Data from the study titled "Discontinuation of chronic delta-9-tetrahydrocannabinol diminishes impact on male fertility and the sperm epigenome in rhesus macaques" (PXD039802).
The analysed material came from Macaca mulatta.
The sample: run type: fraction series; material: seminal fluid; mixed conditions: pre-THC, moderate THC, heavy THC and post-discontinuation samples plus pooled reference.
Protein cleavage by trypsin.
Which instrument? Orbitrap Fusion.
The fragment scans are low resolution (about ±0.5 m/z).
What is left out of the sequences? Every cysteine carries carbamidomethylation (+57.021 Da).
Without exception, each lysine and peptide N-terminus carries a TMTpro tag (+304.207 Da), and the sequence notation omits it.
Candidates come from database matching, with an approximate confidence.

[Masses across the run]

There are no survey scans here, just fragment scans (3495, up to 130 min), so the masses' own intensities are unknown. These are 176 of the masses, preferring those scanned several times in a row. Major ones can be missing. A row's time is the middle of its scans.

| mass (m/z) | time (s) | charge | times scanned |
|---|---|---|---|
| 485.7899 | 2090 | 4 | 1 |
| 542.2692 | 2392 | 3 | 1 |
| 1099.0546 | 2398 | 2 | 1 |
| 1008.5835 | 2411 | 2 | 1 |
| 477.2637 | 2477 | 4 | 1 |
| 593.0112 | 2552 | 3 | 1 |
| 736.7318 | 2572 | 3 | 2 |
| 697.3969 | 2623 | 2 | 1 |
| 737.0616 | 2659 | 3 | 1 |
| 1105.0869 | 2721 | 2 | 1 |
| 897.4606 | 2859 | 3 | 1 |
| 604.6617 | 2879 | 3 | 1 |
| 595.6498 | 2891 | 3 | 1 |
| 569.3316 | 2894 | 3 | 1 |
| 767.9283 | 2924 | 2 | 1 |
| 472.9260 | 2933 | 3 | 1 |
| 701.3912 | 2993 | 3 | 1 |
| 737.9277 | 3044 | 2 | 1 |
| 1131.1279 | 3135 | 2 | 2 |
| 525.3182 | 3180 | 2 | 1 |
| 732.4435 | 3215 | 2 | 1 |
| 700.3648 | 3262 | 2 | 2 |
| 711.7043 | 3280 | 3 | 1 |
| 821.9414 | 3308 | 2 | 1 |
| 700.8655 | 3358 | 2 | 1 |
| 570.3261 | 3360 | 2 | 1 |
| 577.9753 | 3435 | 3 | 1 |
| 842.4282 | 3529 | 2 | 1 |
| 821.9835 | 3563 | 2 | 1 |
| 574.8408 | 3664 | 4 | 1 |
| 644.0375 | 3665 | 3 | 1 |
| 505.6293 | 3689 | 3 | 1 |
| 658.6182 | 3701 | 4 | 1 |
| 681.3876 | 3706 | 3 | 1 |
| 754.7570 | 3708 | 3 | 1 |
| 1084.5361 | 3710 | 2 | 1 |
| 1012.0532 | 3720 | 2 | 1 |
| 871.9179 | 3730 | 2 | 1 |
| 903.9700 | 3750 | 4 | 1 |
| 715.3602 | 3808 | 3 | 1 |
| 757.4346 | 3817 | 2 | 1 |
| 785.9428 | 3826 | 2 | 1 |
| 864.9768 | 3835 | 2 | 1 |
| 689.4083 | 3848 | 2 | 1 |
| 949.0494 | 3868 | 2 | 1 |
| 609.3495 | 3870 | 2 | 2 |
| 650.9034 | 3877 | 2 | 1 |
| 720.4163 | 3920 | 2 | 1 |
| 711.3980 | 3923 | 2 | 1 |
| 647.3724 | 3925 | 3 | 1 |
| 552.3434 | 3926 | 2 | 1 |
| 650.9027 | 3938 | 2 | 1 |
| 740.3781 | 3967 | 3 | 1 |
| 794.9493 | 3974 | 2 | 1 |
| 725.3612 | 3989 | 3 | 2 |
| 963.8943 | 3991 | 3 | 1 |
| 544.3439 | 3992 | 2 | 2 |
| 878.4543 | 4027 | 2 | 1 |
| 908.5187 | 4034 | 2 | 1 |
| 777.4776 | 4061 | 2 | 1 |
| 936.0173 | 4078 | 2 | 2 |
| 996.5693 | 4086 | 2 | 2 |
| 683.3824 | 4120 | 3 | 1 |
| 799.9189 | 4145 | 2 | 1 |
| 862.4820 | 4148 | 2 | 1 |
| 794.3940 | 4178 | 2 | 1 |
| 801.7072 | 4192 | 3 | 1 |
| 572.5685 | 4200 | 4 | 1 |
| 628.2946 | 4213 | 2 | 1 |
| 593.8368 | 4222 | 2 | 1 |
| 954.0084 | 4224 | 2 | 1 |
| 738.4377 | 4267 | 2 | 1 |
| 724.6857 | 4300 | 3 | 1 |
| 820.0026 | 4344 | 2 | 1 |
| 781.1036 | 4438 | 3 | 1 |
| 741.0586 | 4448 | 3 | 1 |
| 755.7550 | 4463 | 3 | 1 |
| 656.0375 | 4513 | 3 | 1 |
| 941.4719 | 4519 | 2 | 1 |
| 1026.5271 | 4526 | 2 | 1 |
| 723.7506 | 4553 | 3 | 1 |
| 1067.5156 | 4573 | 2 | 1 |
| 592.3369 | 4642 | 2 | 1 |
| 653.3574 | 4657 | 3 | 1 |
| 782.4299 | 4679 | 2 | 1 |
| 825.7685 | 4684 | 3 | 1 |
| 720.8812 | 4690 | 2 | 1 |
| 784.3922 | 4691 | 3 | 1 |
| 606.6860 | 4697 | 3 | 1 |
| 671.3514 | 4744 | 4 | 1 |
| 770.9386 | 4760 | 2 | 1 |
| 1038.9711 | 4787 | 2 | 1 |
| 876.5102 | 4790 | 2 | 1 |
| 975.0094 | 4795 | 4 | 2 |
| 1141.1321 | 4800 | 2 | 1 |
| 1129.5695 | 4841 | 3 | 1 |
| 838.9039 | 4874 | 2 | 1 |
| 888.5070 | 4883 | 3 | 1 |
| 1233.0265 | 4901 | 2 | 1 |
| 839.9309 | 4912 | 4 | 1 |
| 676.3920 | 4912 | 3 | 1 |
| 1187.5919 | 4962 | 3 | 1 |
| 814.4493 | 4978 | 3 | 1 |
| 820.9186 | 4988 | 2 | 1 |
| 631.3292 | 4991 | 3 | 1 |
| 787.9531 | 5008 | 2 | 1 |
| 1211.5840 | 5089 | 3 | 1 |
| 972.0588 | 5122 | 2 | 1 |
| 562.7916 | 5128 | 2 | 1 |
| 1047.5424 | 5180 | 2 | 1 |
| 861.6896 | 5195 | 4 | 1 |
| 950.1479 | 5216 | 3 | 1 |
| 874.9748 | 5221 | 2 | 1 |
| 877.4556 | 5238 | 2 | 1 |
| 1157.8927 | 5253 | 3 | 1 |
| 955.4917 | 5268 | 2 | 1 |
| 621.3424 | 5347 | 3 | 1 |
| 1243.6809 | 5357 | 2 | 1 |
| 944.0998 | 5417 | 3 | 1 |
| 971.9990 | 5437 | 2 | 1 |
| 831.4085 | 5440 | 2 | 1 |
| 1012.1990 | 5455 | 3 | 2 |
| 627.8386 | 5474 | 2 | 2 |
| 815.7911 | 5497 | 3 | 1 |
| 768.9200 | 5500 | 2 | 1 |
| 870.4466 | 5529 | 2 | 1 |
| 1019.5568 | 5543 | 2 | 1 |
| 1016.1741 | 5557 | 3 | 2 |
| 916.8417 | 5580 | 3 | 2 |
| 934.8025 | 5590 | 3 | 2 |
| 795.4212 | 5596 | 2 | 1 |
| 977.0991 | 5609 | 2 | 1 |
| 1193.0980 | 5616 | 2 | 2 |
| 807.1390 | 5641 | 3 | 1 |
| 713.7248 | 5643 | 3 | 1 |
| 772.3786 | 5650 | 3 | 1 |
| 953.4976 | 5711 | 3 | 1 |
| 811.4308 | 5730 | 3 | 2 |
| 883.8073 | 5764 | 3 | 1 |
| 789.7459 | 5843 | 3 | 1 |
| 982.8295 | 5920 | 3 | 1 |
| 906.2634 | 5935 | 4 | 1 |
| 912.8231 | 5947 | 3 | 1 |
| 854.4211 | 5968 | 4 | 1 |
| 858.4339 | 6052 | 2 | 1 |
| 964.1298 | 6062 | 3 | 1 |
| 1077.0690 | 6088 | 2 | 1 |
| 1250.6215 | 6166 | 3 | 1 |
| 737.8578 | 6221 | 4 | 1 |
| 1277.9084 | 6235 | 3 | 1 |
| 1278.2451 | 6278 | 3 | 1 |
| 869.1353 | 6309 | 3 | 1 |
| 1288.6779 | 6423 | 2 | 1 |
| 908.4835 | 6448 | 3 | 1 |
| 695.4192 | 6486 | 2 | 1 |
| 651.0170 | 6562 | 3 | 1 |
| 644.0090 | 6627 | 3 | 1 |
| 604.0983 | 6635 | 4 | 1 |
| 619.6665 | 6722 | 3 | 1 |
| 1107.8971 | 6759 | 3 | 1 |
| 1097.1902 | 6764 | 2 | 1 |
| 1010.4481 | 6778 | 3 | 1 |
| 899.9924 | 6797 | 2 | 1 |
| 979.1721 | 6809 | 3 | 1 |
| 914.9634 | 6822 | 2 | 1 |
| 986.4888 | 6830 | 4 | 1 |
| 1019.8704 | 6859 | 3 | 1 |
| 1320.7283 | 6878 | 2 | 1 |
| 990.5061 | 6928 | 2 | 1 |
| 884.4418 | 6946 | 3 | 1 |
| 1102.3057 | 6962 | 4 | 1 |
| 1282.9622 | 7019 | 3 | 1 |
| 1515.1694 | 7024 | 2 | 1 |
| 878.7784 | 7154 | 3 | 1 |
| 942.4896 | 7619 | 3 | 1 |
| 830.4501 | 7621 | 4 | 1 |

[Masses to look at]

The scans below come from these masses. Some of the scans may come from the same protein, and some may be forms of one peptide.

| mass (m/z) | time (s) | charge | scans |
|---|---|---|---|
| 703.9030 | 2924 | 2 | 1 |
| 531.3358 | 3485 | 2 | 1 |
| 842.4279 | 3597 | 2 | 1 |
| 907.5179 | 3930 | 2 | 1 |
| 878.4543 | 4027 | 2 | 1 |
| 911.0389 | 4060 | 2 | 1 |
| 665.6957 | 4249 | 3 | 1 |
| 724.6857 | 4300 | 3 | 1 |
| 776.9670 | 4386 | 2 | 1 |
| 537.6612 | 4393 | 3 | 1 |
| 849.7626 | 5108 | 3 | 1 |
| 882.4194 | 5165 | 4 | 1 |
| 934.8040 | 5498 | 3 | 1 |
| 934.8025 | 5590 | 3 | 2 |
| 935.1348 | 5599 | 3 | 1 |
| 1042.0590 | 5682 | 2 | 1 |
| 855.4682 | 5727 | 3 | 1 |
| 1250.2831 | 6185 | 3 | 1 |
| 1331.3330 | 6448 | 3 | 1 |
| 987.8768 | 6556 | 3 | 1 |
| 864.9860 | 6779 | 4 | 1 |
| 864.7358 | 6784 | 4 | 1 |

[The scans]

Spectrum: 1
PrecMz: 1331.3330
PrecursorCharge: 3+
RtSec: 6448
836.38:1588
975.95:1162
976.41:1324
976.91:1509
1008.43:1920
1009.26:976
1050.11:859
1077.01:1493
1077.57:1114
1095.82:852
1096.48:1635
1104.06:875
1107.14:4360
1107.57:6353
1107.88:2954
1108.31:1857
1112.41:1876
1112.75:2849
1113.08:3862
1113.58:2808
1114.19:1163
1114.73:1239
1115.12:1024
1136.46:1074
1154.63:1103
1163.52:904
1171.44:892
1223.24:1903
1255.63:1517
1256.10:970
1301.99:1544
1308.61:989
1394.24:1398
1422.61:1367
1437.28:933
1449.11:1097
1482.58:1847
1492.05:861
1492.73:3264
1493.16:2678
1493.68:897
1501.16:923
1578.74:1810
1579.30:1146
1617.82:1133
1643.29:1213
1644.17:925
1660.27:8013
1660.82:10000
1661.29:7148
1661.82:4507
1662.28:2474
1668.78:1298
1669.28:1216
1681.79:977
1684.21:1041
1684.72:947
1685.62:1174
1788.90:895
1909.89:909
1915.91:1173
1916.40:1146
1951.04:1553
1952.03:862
Fragment assignments: y11+ 1422.61; y14++ +FPK 1050.11; y17++ +GSV 1171.44; y19++ +PA 1255.63; y23++ 1492.73; y25++ +GD 1578.74; b5+ 836.38; b7+ +GD 1008.43; b9+ +GA 1136.46; b11+ +WC 1482.58; b25++ 1681.79; b27++ +VD 1788.90; b29++ +LQ 1909.89; b7+ 13C 1009.26
Call: LESSDGDGAWCPAGSVFPKEEEYLQ(+0.98)VDLQR
Reliability: very low, 30%
Other contenders: none close

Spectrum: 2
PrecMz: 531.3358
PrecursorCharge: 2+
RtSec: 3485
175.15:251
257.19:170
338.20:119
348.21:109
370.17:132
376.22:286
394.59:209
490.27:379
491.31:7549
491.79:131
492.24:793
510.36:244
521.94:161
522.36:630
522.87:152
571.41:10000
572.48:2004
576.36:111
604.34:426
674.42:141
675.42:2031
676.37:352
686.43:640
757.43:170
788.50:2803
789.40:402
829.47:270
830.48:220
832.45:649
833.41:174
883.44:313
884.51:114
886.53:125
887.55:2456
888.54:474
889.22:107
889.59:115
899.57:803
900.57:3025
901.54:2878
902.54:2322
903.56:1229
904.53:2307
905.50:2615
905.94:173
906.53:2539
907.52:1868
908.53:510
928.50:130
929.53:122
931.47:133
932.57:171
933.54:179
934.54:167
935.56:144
Fragment assignments: y1+ +R 175.15; y5+ 571.41; y6+ +D 686.43; b1+ +A 376.22; b2+ +D 491.31; b3+ +I 604.34; b4+ +A 675.42; b5+ +L 788.50; b6+ +V 887.55; p-H2O++ 522.36; y5+ 13C 572.48; b4+ 13C 676.37; b5+ 13C 789.40; b6+ 13C 888.54
Call: ADIALVR
Reliability: very high, 99%
Other contenders: none close

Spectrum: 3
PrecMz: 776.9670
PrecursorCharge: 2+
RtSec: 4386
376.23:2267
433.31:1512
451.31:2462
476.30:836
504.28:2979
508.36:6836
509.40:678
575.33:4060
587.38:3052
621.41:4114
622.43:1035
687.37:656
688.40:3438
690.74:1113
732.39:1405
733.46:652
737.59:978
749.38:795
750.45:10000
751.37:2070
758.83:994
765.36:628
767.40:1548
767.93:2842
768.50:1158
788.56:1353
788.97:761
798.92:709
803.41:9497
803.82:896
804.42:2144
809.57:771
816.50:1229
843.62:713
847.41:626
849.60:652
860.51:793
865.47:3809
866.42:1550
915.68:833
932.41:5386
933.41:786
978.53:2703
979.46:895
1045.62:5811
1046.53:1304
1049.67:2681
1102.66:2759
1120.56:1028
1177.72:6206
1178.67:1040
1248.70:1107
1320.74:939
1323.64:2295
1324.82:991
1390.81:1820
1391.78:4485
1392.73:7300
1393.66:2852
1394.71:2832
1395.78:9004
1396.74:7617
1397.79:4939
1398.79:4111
Fragment assignments: y1+ +K 451.31; y2+ +G 508.36; y3+ +L 621.41; y4+ +E 750.45; y5+ +D 865.47; y6+ +L 978.53; y7+ +A 1049.67; y8+ +A 1120.56; y9+ +G 1177.72; b1+ +A 376.23; b3+ +GA 504.28; b4+ +A 575.33; b5+ +L 688.40; b6+ +D 803.41; b7+ +E 932.41; b8+ +L 1045.62; y4-H2O+ 732.39; y5-H2O+ 847.41; a3+ 476.30; b2+ or y1-H2O+ 433.31; b9+ or y8-H2O+ 1102.66; p-H2O++ 767.93; y2+ 13C 509.40; y3+ 13C 622.43; y4+ 13C 751.37; y5+ 13C 866.42; b7+ 13C 933.41; y6+ 13C 979.46; b8+ 13C 1046.53; y9+ 13C 1178.67
Call: AGAALDELGK
Reliability: very high, 99%
Other contenders: none close

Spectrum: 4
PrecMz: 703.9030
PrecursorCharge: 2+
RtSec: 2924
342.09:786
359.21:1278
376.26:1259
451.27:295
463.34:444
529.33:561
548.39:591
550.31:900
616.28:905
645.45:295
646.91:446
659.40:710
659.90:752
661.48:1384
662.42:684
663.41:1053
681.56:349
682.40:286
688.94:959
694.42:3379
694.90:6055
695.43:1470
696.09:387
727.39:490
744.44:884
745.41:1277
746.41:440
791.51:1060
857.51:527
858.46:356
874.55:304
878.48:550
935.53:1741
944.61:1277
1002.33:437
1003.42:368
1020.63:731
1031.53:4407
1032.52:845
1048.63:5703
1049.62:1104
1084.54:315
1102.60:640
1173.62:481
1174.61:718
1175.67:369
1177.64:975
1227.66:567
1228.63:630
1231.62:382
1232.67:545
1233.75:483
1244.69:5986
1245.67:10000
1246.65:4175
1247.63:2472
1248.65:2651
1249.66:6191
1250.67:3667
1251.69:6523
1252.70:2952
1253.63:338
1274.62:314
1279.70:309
Fragment assignments: y3+ +PSR 359.21; y5+ +GI 529.33; y6+ +S 616.28; y7+ +Q 744.44; y8+ +L 857.51; y9+ +S 944.61; y10+ +S 1031.53; b1+ +A 376.26; b2+ +S 463.34; b3+ +S 550.31; b4+ +L 663.41; b5+ +Q 791.51; b6+ +S 878.48; b7+ +G 935.53; b8+ +I 1048.63; b10+ +PS 1232.67; y3-NH3+ 342.09; y7-NH3+ 727.39; b4-H2O+ 645.45; a8+ 1020.63; p-H2O++ 694.90; y8+ 13C 858.46; y10+ 13C 1032.52; b8+ 13C 1049.62; b10+ 13C 1233.75
Call: ASSLQSGIPSR
Reliability: very high, 99%
Other contenders: none close

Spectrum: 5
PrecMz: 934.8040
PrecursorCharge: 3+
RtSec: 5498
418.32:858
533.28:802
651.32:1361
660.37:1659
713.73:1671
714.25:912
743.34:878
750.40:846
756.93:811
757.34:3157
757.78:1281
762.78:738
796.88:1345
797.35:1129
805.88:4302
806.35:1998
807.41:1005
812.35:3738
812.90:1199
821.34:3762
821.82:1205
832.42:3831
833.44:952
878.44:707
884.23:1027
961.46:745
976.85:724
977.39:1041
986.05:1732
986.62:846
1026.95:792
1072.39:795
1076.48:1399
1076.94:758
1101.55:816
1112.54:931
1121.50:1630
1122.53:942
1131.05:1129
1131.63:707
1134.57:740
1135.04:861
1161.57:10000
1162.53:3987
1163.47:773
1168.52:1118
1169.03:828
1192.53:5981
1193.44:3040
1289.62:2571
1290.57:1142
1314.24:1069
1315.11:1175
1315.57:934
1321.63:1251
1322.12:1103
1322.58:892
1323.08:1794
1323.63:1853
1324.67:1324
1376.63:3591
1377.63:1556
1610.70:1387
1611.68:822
Fragment assignments: y5+ 651.32; y6+ +V 750.40; y7+ +Q 878.44; y9+ +PW 1161.57; y11+ +SQ 1376.63; y13+ +PH 1610.70; y13++ 805.88; y16++ +ECA 986.05; y18++ +GD 1072.39; b1+ +L 418.32; b3+ +LE 660.37; b5+ +GD 832.42; b6+ +E 961.46; b7+ +C 1121.50; b8+ +A 1192.53; b10++ +PH 713.73; b12++ +SQ 821.34; b15++ +PWQ 1026.95; b16++ +V 1076.48; b17++ +A 1112.54; b18++ +L 1168.52; b20++ +YE 1315.11; y13-H2O++ 796.88; y16-H2O++ 976.85; b12-H2O++ 812.35; y12++ or b11++ 757.34; y10+ or b9+ 1289.62; b5+ 13C 833.44; b7+ 13C 1122.53; y9+ 13C 1162.53; b8+ 13C 1193.44; y11+ 13C 1377.63; y13+ 13C 1611.68
Call: LLEGDECAPHSQPWQVALYER
Reliability: very high, 99%
Other contenders: none close

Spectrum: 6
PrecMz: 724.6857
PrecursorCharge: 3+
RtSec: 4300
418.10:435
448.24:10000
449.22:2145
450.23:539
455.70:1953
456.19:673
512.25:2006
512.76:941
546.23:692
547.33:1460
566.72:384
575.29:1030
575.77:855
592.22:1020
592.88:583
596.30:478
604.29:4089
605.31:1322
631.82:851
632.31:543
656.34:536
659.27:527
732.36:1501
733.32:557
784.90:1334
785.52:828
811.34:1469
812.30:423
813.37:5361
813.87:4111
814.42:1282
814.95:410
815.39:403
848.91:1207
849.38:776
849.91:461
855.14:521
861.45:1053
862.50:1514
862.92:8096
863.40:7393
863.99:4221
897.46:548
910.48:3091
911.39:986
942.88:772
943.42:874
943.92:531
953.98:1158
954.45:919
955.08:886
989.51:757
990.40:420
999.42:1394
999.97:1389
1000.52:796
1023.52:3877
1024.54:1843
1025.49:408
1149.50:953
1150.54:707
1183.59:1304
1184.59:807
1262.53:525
Fragment assignments: y3+ +CIR 448.24; y4+ +V 547.33; y5+ +G 604.29; y6+ +Q 732.36; y7+ +E 861.45; y8+ +Q 989.51; y9+ +C 1149.50; y9++ 575.29; y10+ +L 1262.53; y10++ 631.82; b2+ +MC 596.30; b4+ +SQ 811.34; b5+ +V 910.48; b5++ 455.70; b6+ +L 1023.52; b6++ 512.25; b7+ +C 1183.59; b7++ 592.22; b8++ +Q 656.34; b10++ +EQ 784.90; b11++ +G 813.37; b12++ +V 862.92; b13++ +C 943.42; b14++ +I 999.42; y3+ 13C 449.22; y5+ 13C 605.31; y6+ 13C 733.32; b4+ 13C 812.30; b5+ 13C 911.39; y8+ 13C 990.40; b6+ 13C 1024.54; y9+ 13C 1150.54; b7+ 13C 1184.59
Call: MCSQVLCQEQGVCIR
Reliability: very high, 99%
Other contenders: none close

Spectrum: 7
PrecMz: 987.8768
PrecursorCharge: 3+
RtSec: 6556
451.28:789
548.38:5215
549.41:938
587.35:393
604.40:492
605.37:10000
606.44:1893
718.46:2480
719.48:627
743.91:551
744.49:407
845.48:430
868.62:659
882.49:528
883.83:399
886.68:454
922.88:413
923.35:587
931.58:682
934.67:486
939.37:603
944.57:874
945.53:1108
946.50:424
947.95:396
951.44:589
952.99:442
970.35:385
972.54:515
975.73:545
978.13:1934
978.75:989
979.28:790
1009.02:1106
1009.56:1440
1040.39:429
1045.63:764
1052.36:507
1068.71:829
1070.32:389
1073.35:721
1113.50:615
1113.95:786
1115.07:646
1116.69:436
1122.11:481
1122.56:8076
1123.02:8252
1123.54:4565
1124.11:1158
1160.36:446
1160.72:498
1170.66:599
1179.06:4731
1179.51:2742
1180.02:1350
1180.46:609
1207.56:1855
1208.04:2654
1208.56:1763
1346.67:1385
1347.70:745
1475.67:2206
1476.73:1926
Fragment assignments: y1+ +K 451.28; y2+ +P 548.38; y3+ +G 605.37; y4+ +L 718.46; y6+ +QV 945.53; y11++ 743.91; b5+ 845.48; b6+ +V 944.57; b7+ +T 1045.63; b8+ +D 1160.72; b10+ +GE 1346.67; b11+ +E 1475.67; b16++ 1009.02; b18++ +QV 1123.02; b19++ +L 1179.06; b20++ +G 1208.04; y3-H2O+ 587.35; b18-H2O++ 1113.50; y2+ 13C 549.41; y3+ 13C 606.44; y4+ 13C 719.48; y6+ 13C 946.50; b10+ 13C 1347.70; b11+ 13C 1476.73
Call: AQVEIVTDGEEPAEMIQVLGPK
Reliability: very high, 99%
Other contenders: none close

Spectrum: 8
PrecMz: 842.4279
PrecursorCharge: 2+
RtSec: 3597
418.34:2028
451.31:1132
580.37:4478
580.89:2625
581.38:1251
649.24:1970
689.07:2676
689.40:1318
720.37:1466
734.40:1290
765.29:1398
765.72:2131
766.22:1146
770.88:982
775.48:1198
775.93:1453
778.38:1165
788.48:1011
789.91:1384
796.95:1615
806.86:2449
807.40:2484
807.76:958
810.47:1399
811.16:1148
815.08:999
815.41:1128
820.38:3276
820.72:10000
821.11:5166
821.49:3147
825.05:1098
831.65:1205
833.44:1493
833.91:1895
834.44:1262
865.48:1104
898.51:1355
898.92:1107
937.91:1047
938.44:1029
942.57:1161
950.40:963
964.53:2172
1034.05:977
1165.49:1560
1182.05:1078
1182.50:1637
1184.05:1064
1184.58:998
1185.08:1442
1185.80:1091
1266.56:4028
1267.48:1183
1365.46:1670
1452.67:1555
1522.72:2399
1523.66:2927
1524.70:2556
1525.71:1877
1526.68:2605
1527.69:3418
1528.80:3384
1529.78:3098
Fragment assignments: y7+ 720.37; y9+ +MV 950.40; y11+ +NT 1165.49; y12+ +T 1266.56; b1+ +L 418.34; b4+ +TNT 734.40; b5+ +M 865.48; b6+ +V 964.53; b11+ 1452.67; p-H2O++ 833.44; y12+ 13C 1267.48
Call: LTNTMVCAGAEGR
Reliability: high, 90%
Other contenders: none close

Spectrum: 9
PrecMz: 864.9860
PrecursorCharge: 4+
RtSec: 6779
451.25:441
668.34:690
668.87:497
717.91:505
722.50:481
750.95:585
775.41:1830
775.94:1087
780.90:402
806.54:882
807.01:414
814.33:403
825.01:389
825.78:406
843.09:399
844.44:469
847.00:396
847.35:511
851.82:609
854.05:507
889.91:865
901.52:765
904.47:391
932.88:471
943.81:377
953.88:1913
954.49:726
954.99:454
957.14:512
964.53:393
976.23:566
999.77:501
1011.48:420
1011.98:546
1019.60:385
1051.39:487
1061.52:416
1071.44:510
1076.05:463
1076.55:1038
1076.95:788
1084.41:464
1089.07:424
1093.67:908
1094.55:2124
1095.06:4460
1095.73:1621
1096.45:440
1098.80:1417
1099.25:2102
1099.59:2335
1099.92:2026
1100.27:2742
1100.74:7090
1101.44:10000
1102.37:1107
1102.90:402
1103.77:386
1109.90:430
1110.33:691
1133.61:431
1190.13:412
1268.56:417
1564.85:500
Fragment assignments: y3+ +KDR 722.50; y11++ 825.01; y13++ +EE 953.88; y14++ +D 1011.48; b7++ 717.91; b8++ +D 775.41; b10++ +EE 904.47; b20+++ 1095.06; y12++ or y17+++ 889.91
Call: LNEELKVDEETQEVLENLKDR as its M+1 isotope
Reliability: high, 85%
Other contenders: LNEELKVDEETQ(+0.98)EVLENLKDR (very low, 5%)
A deamidated peptide is hard to tell from a heavier isotope of the unmodified one.

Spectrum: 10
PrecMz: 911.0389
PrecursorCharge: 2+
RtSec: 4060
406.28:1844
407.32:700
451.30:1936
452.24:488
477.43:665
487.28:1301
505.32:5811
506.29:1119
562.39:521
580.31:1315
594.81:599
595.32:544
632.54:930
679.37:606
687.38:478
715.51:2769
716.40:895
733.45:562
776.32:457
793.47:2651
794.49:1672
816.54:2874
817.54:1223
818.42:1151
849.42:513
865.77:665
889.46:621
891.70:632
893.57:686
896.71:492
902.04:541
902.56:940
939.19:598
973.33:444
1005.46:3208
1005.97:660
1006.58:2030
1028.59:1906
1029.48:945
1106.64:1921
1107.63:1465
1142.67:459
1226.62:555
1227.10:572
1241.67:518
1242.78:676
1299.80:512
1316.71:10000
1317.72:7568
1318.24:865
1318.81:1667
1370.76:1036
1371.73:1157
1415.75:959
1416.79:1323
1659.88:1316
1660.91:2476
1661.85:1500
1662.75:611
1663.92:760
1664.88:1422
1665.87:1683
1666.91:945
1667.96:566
Fragment assignments: y1+ +K 451.30; y2+ +E 580.31; y3+ +V 679.37; y4+ +N 793.47; y6+ +PD 1005.46; y7+ +T 1106.64; y9+ +PI 1316.71; y10+ +V 1415.75; b1+ +T 406.28; b2+ +V 505.32; b4+ +PI 715.51; b5+ +T 816.54; b7+ +PD 1028.59; b8+ +N 1142.67; b9+ +V 1241.67; b10+ +E 1370.76; y2-H2O+ 562.39; y9-NH3+ 1299.80; b2-H2O+ 487.28; a2+ 477.43; a4+ 687.38; p-H2O++ 902.04; b1+ 13C 407.32; y1+ 13C 452.24; b2+ 13C 506.29; b4+ 13C 716.40; y4+ 13C 794.49; b5+ 13C 817.54; b7+ 13C 1029.48; y7+ 13C 1107.63; y9+ 13C 1317.72
Call: TVPITPDNVEK
Reliability: very high, 99%
Other contenders: none close

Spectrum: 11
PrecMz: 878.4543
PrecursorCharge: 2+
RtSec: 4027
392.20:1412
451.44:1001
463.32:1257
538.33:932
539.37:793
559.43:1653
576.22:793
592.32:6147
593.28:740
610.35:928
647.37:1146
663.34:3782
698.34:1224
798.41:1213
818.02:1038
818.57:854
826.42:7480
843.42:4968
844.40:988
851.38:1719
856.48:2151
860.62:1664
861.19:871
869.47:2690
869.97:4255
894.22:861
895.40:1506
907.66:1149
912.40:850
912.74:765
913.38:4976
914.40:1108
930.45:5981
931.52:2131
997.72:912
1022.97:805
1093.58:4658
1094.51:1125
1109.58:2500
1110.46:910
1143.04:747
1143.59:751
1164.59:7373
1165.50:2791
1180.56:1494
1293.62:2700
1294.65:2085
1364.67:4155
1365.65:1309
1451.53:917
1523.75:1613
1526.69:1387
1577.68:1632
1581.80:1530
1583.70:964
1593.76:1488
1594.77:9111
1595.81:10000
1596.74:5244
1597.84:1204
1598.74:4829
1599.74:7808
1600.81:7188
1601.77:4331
Fragment assignments: y4+ 576.22; y5+ +A 647.37; y7+ +PV 843.42; y8+ +S 930.45; y9+ +Y 1093.58; y10+ +A 1164.59; y11+ +E 1293.62; y12+ +A 1364.67; b1+ +S 392.20; b2+ +A 463.32; b3+ +E 592.32; b4+ +A 663.34; b5+ +Y 826.42; b6+ +S 913.38; b8+ +PV 1109.58; b9+ +A 1180.56; b12+ +NTW 1581.80; b6-H2O+ 895.40; a5+ 798.41; p-H2O++ 869.47; b3+ 13C 593.28; y7+ 13C 844.40; b6+ 13C 914.40; y8+ 13C 931.52; y9+ 13C 1094.51; b8+ 13C 1110.46; y10+ 13C 1165.50; y12+ 13C 1365.65
Call: SAEAYSPVANTWR
Reliability: very high, 99%
Other contenders: none close

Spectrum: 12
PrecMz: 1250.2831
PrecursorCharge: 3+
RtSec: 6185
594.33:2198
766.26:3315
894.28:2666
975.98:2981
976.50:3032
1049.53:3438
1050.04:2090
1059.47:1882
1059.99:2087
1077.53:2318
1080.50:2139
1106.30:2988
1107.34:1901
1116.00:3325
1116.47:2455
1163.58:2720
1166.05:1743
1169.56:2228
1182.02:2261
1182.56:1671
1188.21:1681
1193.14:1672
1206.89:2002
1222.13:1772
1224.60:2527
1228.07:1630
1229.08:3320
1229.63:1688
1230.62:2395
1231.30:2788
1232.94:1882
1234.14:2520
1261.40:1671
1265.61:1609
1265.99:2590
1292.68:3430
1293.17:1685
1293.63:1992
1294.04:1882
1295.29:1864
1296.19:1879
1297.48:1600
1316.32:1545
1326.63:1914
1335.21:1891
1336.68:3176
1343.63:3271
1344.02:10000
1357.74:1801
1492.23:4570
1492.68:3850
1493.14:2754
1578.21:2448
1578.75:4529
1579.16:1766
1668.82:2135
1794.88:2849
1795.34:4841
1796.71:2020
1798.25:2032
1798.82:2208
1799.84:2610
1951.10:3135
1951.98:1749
Fragment assignments: y9+ 1163.58; y10+ +E 1292.68; y13+ +PKE 1951.10; y13++ 975.98; y14++ +F 1049.53; y18++ 1206.89; y20++ +CP 1335.21; y23++ +GAW 1492.23; y25++ +GD 1578.75; b3+ +SSD 594.33; b5+ +GD 766.26; b7+ +GA 894.28; b8+ +W 1080.50; b15+ 1798.82; b18++ +PKE 1229.08; b19++ +E 1294.04; b15+ 13C 1799.84; y13+ 13C 1951.98
Call: SSDGDGAWCPAGSVFPKEEEYLQVDLQR
Reliability: high, 90%
Other contenders: none close

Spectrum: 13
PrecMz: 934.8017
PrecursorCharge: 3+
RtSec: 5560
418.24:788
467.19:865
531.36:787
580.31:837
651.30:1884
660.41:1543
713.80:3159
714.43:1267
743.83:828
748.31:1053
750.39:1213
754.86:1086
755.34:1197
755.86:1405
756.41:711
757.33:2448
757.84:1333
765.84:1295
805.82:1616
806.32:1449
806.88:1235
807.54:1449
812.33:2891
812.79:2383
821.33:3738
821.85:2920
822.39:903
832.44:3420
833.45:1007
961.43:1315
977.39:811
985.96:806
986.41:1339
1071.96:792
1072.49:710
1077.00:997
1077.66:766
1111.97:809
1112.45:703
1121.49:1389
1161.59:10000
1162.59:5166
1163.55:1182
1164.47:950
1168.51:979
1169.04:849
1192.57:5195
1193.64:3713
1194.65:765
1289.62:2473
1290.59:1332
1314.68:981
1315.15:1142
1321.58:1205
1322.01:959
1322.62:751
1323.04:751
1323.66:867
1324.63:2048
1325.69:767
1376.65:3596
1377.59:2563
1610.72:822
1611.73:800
The same precursor as scan 5. Shared peaks include scan 5's y5+, y6+, y9+, y11+, y13+, y13++, y16++ and y18++.
Fragment assignments: y3+ +YER 467.19; y4+ +L 580.31; y5+ +A 651.30; y6+ +V 750.39; y9+ +PWQ 1161.59; y11+ +SQ 1376.65; y13+ +PH 1610.72; y13++ 805.82; y16++ +ECA 986.41; y18++ +GD 1071.96; b1+ +L 418.24; b2+ +L 531.36; b3+ +E 660.41; b5+ +GD 832.44; b6+ +E 961.43; b7+ +C 1121.49; b8+ +A 1192.57; b10++ +PH 713.80; b12++ +SQ 821.33; b16++ 1077.00; b17++ +A 1111.97; b18++ +L 1168.51; b20++ +YE 1314.68; b12-H2O++ 812.33; b11-H2O++ or y12-H2O++ 748.31; y12++ or b11++ 757.33; b9+ or y10+ 1289.62; b5+ 13C 833.45; y9+ 13C 1162.59; b8+ 13C 1193.64; y11+ 13C 1377.59; y13+ 13C 1611.73
Call: LLEGDECAPHSQPWQVALYER
Reliability: very high, 99%
Other contenders: none close

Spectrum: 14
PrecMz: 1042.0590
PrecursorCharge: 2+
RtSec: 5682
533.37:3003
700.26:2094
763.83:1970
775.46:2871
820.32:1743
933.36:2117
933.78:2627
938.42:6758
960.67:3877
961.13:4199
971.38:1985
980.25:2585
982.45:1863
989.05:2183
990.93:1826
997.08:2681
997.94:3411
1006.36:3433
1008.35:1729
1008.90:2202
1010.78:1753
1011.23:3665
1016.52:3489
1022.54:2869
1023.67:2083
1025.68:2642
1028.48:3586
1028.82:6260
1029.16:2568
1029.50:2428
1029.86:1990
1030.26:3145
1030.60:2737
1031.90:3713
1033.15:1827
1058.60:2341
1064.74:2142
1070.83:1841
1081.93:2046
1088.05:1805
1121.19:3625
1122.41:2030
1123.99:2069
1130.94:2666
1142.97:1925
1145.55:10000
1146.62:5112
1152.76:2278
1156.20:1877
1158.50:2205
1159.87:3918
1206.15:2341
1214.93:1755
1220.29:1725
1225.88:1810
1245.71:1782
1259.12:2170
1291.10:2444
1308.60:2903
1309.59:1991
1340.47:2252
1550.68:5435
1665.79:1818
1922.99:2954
Fragment assignments: y6+ 700.26; y10+ 1145.55; y11+ +Y 1308.60; y13+ +EL 1550.68; y14+ +D 1665.79; b2+ +LD 533.37; b4+ +EL 775.46; b5+ +Y 938.42; y10+ 13C 1146.62; y11+ 13C 1309.59
Call: LDELYPQGYPESVIR
Reliability: high, 90%
Other contenders: none close

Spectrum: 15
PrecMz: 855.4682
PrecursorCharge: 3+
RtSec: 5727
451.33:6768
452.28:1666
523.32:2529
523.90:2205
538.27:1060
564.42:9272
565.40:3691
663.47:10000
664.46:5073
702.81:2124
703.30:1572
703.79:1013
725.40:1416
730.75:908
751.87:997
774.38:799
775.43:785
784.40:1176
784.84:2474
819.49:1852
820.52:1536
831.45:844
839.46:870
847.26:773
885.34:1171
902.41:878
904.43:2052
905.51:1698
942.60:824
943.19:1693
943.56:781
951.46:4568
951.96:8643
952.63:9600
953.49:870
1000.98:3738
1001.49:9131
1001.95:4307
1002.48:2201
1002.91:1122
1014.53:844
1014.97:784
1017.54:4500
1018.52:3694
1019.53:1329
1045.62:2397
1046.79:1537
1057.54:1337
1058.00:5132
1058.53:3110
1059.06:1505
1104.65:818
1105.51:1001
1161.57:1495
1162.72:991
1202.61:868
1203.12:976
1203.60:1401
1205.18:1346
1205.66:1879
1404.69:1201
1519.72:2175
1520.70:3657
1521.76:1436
Fragment assignments: y1+ +K 451.33; y2+ +L 564.42; y3+ +V 663.47; y5+ +GV 819.49; y7+ +PE 1045.62; y7++ 523.32; y11++ 730.75; y12++ +S 774.38; y13++ +I 831.45; b5+ 904.43; b6+ +I 1017.54; b7+ +S 1104.65; b8+ +G 1161.57; b10+ +NE 1404.69; b10++ 703.30; b11+ +D 1519.72; b14++ +PEG 902.41; b15++ +V 951.96; b16++ +V 1001.49; b17++ +L 1058.00; b15-H2O++ 942.60; y1+ 13C 452.28; y2+ 13C 565.40; y3+ 13C 664.46; b6+ 13C 1018.52; y7+ 13C 1046.79; b8+ 13C 1162.72
Call: WGQEVISGNEDPEGVVLK
Reliability: very high, 99%
Other contenders: none close

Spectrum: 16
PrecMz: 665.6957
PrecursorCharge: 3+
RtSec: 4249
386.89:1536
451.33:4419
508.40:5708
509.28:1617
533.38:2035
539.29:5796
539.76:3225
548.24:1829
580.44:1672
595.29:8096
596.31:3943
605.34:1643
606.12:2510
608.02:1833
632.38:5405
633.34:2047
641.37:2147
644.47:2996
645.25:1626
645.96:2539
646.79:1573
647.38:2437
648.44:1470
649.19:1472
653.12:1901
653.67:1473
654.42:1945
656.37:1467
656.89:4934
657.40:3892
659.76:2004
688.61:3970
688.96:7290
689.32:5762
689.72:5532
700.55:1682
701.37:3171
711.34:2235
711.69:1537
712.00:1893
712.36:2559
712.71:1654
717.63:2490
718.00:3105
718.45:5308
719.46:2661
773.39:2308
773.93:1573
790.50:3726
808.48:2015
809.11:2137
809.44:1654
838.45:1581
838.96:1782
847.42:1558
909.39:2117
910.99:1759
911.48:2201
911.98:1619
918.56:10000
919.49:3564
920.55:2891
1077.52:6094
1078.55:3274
Fragment assignments: y5+ 548.24; y7+ +FL 808.48; y8+ +T 909.39; y10+ +PA 1077.52; y10++ 539.29; b2+ +EV 533.38; b3+ +V 632.38; b5+ +SA 790.50; b6+ +Q 918.56; p-H2O+++ 659.76; b3+ 13C 633.34; b6+ 13C 919.49; y10+ 13C 1078.55
Call: EVVSAQPATFLAHSPH
Reliability: very high, 99%
Other contenders: none close

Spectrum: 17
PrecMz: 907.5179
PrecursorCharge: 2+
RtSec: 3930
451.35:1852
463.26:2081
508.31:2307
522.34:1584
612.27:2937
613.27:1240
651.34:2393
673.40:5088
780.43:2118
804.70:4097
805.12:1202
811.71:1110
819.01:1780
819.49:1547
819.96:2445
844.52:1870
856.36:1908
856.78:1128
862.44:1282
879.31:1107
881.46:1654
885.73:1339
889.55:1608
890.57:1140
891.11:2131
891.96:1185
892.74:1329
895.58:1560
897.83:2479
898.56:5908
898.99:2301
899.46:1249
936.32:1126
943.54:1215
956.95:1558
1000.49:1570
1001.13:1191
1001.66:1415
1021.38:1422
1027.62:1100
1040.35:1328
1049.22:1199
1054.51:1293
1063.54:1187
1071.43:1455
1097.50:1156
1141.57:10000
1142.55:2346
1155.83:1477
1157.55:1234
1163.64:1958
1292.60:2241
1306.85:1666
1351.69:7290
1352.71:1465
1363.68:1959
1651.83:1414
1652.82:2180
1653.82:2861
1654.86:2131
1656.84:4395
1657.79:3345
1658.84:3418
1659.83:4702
Fragment assignments: y1+ +K 451.35; y2+ +A 522.34; y3+ +E 651.34; y4+ +E 780.43; y5+ +Y 943.54; y7+ +PT 1141.57; y9+ +PL 1351.69; b2+ +GT 463.26; b4+ +PL 673.40; b8+ 1163.64; b9+ +E 1292.60; b10+ +A 1363.68; p-H2O++ 898.56; y7+ 13C 1142.55; y9+ 13C 1352.71
Call: GTPLPTYEEAK
Reliability: very high, 99%
Other contenders: none close

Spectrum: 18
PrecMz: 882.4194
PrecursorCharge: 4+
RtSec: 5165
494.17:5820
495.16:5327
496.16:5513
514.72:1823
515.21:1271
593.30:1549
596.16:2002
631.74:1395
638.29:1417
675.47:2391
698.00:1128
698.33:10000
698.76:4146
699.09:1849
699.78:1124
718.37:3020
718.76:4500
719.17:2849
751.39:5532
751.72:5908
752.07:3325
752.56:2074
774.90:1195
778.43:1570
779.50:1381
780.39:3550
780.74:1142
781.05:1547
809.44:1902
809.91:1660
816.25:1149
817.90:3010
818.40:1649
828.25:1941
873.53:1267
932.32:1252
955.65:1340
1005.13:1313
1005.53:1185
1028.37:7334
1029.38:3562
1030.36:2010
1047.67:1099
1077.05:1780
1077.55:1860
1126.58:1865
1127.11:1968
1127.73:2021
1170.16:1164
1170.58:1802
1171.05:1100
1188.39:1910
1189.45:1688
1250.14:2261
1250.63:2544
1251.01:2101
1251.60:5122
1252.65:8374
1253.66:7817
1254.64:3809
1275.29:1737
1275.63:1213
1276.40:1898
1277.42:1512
Fragment assignments: y4+ 596.16; y6+ +GY 816.25; y8+ +PD 1028.37; y8++ 514.72; y9+ +C 1188.39; y10+ +S 1275.29; y10++ 638.29; y12++ +EV 752.07; y13++ +M 817.90; y15++ +CD 955.65; b2+ +LP 515.21; b14++ 1077.55; b15++ +V 1126.58; b16++ +S 1170.16; b17++ +C 1250.63; y8+ 13C 1029.38; y9+ 13C 1189.45
Call: LPAQTVGDVKCDMEVSCPDGYTCCR
Reliability: very high, 99%
Other contenders: none close

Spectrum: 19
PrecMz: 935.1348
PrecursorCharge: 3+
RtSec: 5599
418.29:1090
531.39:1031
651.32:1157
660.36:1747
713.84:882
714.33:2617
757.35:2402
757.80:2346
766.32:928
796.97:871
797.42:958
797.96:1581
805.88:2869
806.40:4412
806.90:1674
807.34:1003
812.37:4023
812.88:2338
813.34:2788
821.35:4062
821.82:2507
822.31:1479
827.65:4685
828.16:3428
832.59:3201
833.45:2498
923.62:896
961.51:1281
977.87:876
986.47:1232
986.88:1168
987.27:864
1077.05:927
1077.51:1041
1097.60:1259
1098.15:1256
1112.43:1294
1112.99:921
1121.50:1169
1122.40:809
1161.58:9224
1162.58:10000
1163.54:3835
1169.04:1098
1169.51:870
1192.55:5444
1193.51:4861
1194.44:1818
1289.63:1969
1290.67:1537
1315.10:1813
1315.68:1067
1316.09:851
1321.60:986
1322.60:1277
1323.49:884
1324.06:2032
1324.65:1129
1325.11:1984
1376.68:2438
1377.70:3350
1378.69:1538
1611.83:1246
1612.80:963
Relative to scan 5, this peptide measures about 0.99 Da heavier. Shared peaks include that scan's b6+, b7+, b8+, b12++, b17++, b20++, y5+ and y16++.
Fragment assignments: y5+ 651.32; y9+ 1162.58; y11+ +SQ 1377.70; y13+ +PH 1611.83; y13++ 806.40; y16++ +ECA 986.47; b1+ +L 418.29; b2+ +L 531.39; b3+ +E 660.36; b5+ +GD 832.59; b6+ +E 961.51; b7+ +C 1121.50; b8+ +A 1192.55; b9+ +P 1289.63; b10++ +H 714.33; b11++ +S 757.35; b12++ +Q 821.35; b16++ 1077.51; b17++ +A 1112.43; b18++ +L 1169.04; b20++ +YE 1315.10; y13-H2O++ 797.42; b12-H2O++ 812.37; b7+ 13C 1122.40; y9+ 13C 1163.54; y11+ 13C 1378.69; y13+ 13C 1612.80
Call: LLEGDECAPHSQPWQ(+0.98)VALYER
Reliability: moderate, 70%
Other contenders: LLEGDECAPHSQ(+0.98)PWQVALYER (very low, 25%)
The site of the modification is ambiguous.

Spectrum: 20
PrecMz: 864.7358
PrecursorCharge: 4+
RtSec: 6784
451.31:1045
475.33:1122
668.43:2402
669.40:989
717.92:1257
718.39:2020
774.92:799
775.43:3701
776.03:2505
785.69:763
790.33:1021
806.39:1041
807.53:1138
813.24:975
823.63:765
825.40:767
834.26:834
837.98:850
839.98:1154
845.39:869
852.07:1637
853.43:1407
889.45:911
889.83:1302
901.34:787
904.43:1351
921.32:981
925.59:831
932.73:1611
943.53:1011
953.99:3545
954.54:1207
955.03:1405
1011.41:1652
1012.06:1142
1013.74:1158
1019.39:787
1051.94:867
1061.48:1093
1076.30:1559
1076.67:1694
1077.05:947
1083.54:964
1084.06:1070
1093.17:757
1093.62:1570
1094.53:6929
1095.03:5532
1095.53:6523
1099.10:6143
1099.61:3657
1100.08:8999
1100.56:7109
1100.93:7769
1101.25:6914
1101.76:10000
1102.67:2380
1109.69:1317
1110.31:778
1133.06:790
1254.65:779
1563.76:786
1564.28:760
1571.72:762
Fragment assignments: y5++ 475.33; y10++ 774.92; y11++ +T 825.40; y12++ +E 889.45; y13++ +E 953.99; y14++ +D 1011.41; y16+++ +KV 852.07; y20+++ 1013.74; b4+ 790.33; b6++ +LK 668.43; b7++ +V 717.92; b8++ +D 775.43; b9++ +E 839.98; b10++ +E 904.43; b12++ +TQ 1019.39; b13++ +E 1084.06; b14++ +V 1133.06; b16++ +LE 1254.65; b20+++ 1095.03; y18+++ or y5-NH3+ 932.73; y15++ or y6-NH3+ 1061.48
Call: LNEELKVDEETQEVLENLKDR
Reliability: very high, 99%
Other contenders: none close

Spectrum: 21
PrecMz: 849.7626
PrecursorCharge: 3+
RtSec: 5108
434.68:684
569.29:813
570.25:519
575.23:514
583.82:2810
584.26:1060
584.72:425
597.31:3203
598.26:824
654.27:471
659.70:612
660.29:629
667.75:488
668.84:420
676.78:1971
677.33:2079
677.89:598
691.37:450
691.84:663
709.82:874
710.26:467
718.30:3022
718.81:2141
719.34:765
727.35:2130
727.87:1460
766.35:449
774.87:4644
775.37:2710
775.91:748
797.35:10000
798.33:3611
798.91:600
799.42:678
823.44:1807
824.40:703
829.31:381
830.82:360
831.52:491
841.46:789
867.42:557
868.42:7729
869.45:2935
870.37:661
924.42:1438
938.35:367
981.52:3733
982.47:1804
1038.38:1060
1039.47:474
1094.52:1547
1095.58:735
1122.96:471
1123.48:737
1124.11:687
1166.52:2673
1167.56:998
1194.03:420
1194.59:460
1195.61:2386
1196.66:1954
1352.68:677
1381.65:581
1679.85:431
Fragment assignments: y4+ 569.29; y6+ +PM 797.35; y7+ +A 868.42; y7++ 434.68; y8+ +I 981.52; y9+ +L 1094.52; y10+ +T 1195.61; y11+ +W 1381.65; y11++ 691.84; b2+ +YE 597.31; b4+ +PE 823.44; b5+ +T 924.42; b6+ +N 1038.38; b7+ +Q 1166.52; b7++ 583.82; b8+ +W 1352.68; b8++ 676.78; b9++ +T 727.35; b11+ +LI 1679.85; b16++ 1123.48; b9-H2O++ 718.30; b10-H2O++ 774.87; b11-H2O++ 831.52; y6+ 13C 798.33; b4+ 13C 824.40; y7+ 13C 869.45; y8+ 13C 982.47; b6+ 13C 1039.47; y9+ 13C 1095.58; b7+ 13C 1167.56; y10+ 13C 1196.66
Call: YEPETNQWTLIAPMHEQR
Reliability: very high, 99%
Other contenders: none close

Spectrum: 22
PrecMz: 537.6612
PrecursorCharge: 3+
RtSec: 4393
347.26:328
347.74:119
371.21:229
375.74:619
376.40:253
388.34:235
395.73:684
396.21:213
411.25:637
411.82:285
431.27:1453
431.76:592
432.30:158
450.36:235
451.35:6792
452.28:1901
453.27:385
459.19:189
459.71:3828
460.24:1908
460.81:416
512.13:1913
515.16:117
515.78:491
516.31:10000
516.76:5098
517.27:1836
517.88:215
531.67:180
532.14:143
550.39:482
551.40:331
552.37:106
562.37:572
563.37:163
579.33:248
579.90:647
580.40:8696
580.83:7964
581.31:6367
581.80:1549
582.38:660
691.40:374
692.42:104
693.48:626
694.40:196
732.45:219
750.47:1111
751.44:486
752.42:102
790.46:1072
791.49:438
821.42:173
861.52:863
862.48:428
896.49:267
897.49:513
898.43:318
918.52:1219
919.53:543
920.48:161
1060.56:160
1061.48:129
Fragment assignments: y1+ +K 451.35; y2+ +E 580.40; y3+ +L 693.48; y3++ 347.26; y4+ +G 750.47; y4++ 375.74; y5++ +A 411.25; b4+ 691.40; b5+ +V 790.46; b5++ 395.73; b6+ +A 861.52; b7+ +G 918.52; b7++ 459.71; b8++ +L 516.31; b9++ +E 580.83; y2-H2O+ 562.37; y4-H2O+ 732.45; a3+ 550.39; b2-H2O+ or b6++ 431.27; y1+ 13C 452.28; y2-H2O+ 13C 563.37; b4+ 13C 692.42; y3+ 13C 694.40; y4+ 13C 751.44; b5+ 13C 791.49; b6+ 13C 862.48; b7+ 13C 919.53
Call: GSEIVAGLEK
Reliability: very high, 99%
Other contenders: none close

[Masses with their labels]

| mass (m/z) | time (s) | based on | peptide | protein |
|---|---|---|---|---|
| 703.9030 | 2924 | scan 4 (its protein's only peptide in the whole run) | ASSLQSGIPSR | a variant or close relative of Ig-like domain-containing protein (A0A1D5QRB6) (rests on one peptide) |
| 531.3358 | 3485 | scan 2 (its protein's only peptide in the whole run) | ADIALVR | PRSS22 (rests on one peptide) |
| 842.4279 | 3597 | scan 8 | LTNTMVCAGAEGR | Peptidase S1 domain-containing protein (A0A8J8YBV7) |
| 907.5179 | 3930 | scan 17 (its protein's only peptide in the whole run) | GTPLPTYEEAK | PRSS23 (rests on one peptide) |
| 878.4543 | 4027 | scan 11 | SAEAYSPVANTWR | KLHL10 |
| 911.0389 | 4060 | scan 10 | TVPITPDNVEK | KLHL10 |
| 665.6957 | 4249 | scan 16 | EVVSAQPATFLAHSPH | GRN |
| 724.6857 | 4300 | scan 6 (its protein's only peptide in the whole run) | MCSQVLCQEQGVCIR | Hyaluronidase (A0A8J8Y560) (rests on one peptide) |
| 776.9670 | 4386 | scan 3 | AGAALDELGK | PEBP1 |
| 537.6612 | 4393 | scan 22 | GSEIVAGLEK | GRN |
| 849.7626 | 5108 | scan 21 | YEPETNQWTLIAPMHEQR | KLHL10 |
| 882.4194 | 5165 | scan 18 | LPAQTVGDVKCDMEVSCPDGYTCCR | GRN |
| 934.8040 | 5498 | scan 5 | LLEGDECAPHSQPWQVALYER | Peptidase S1 domain-containing protein (A0A8J8YBV7) |
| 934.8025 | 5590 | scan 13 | LLEGDECAPHSQPWQVALYER | Peptidase S1 domain-containing protein (A0A8J8YBV7) |
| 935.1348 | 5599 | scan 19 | LLEGDECAPHSQPWQ(+0.98)VALYER (site uncertain) | Peptidase S1 domain-containing protein (A0A8J8YBV7) |
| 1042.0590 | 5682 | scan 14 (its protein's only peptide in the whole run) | LDELYPQGYPESVIR | MSLN (rests on one peptide) |
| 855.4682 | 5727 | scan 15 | WGQEVISGNEDPEGVVLK | DDR1 |
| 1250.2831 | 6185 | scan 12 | SSDGDGAWCPAGSVFPKEEEYLQVDLQR | DDR1 |
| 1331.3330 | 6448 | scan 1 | LESSDGDGAWCPAGSVFPKEEEYLQ(+0.98)VDLQR (only a guess) | DDR1, if the peptide is right |
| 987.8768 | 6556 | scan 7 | AQVEIVTDGEEPAEMIQVLGPK | CAPG |
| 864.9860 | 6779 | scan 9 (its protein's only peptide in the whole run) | LNEELKVDEETQEVLENLKDR as its M+1 isotope | SDF4 (rests on one peptide) |
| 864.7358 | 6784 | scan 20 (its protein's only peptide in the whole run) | LNEELKVDEETQEVLENLKDR | SDF4 (rests on one peptide) |

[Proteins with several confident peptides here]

- Scans 5, 8, 13 and 19: 2 peptides of Peptidase S1 domain-containing protein (EGK_10941, A0A8J8YBV7). These scans cover residues 22-42 and 188-200 of its 256 residues.
- Scans 10, 11 and 21: 3 peptides of Kelch-like protein 10 (KLHL10, G7NIJ7). These scans cover residues 101-111, 406-423 and 496-508 of its 608 residues.
- Scans 12 and 15: 2 peptides of Epithelial discoidin domain-containing receptor 1 (DDR1, F7BW77). These scans cover residues 92-119 and 162-179 of its 939 residues. Scan 1 may belong here too.
- Scans 16, 18 and 22: 3 peptides of Progranulin (GRN, F7HAN1). These scans cover residues 274-298, 419-428 and 498-513 of its 593 residues.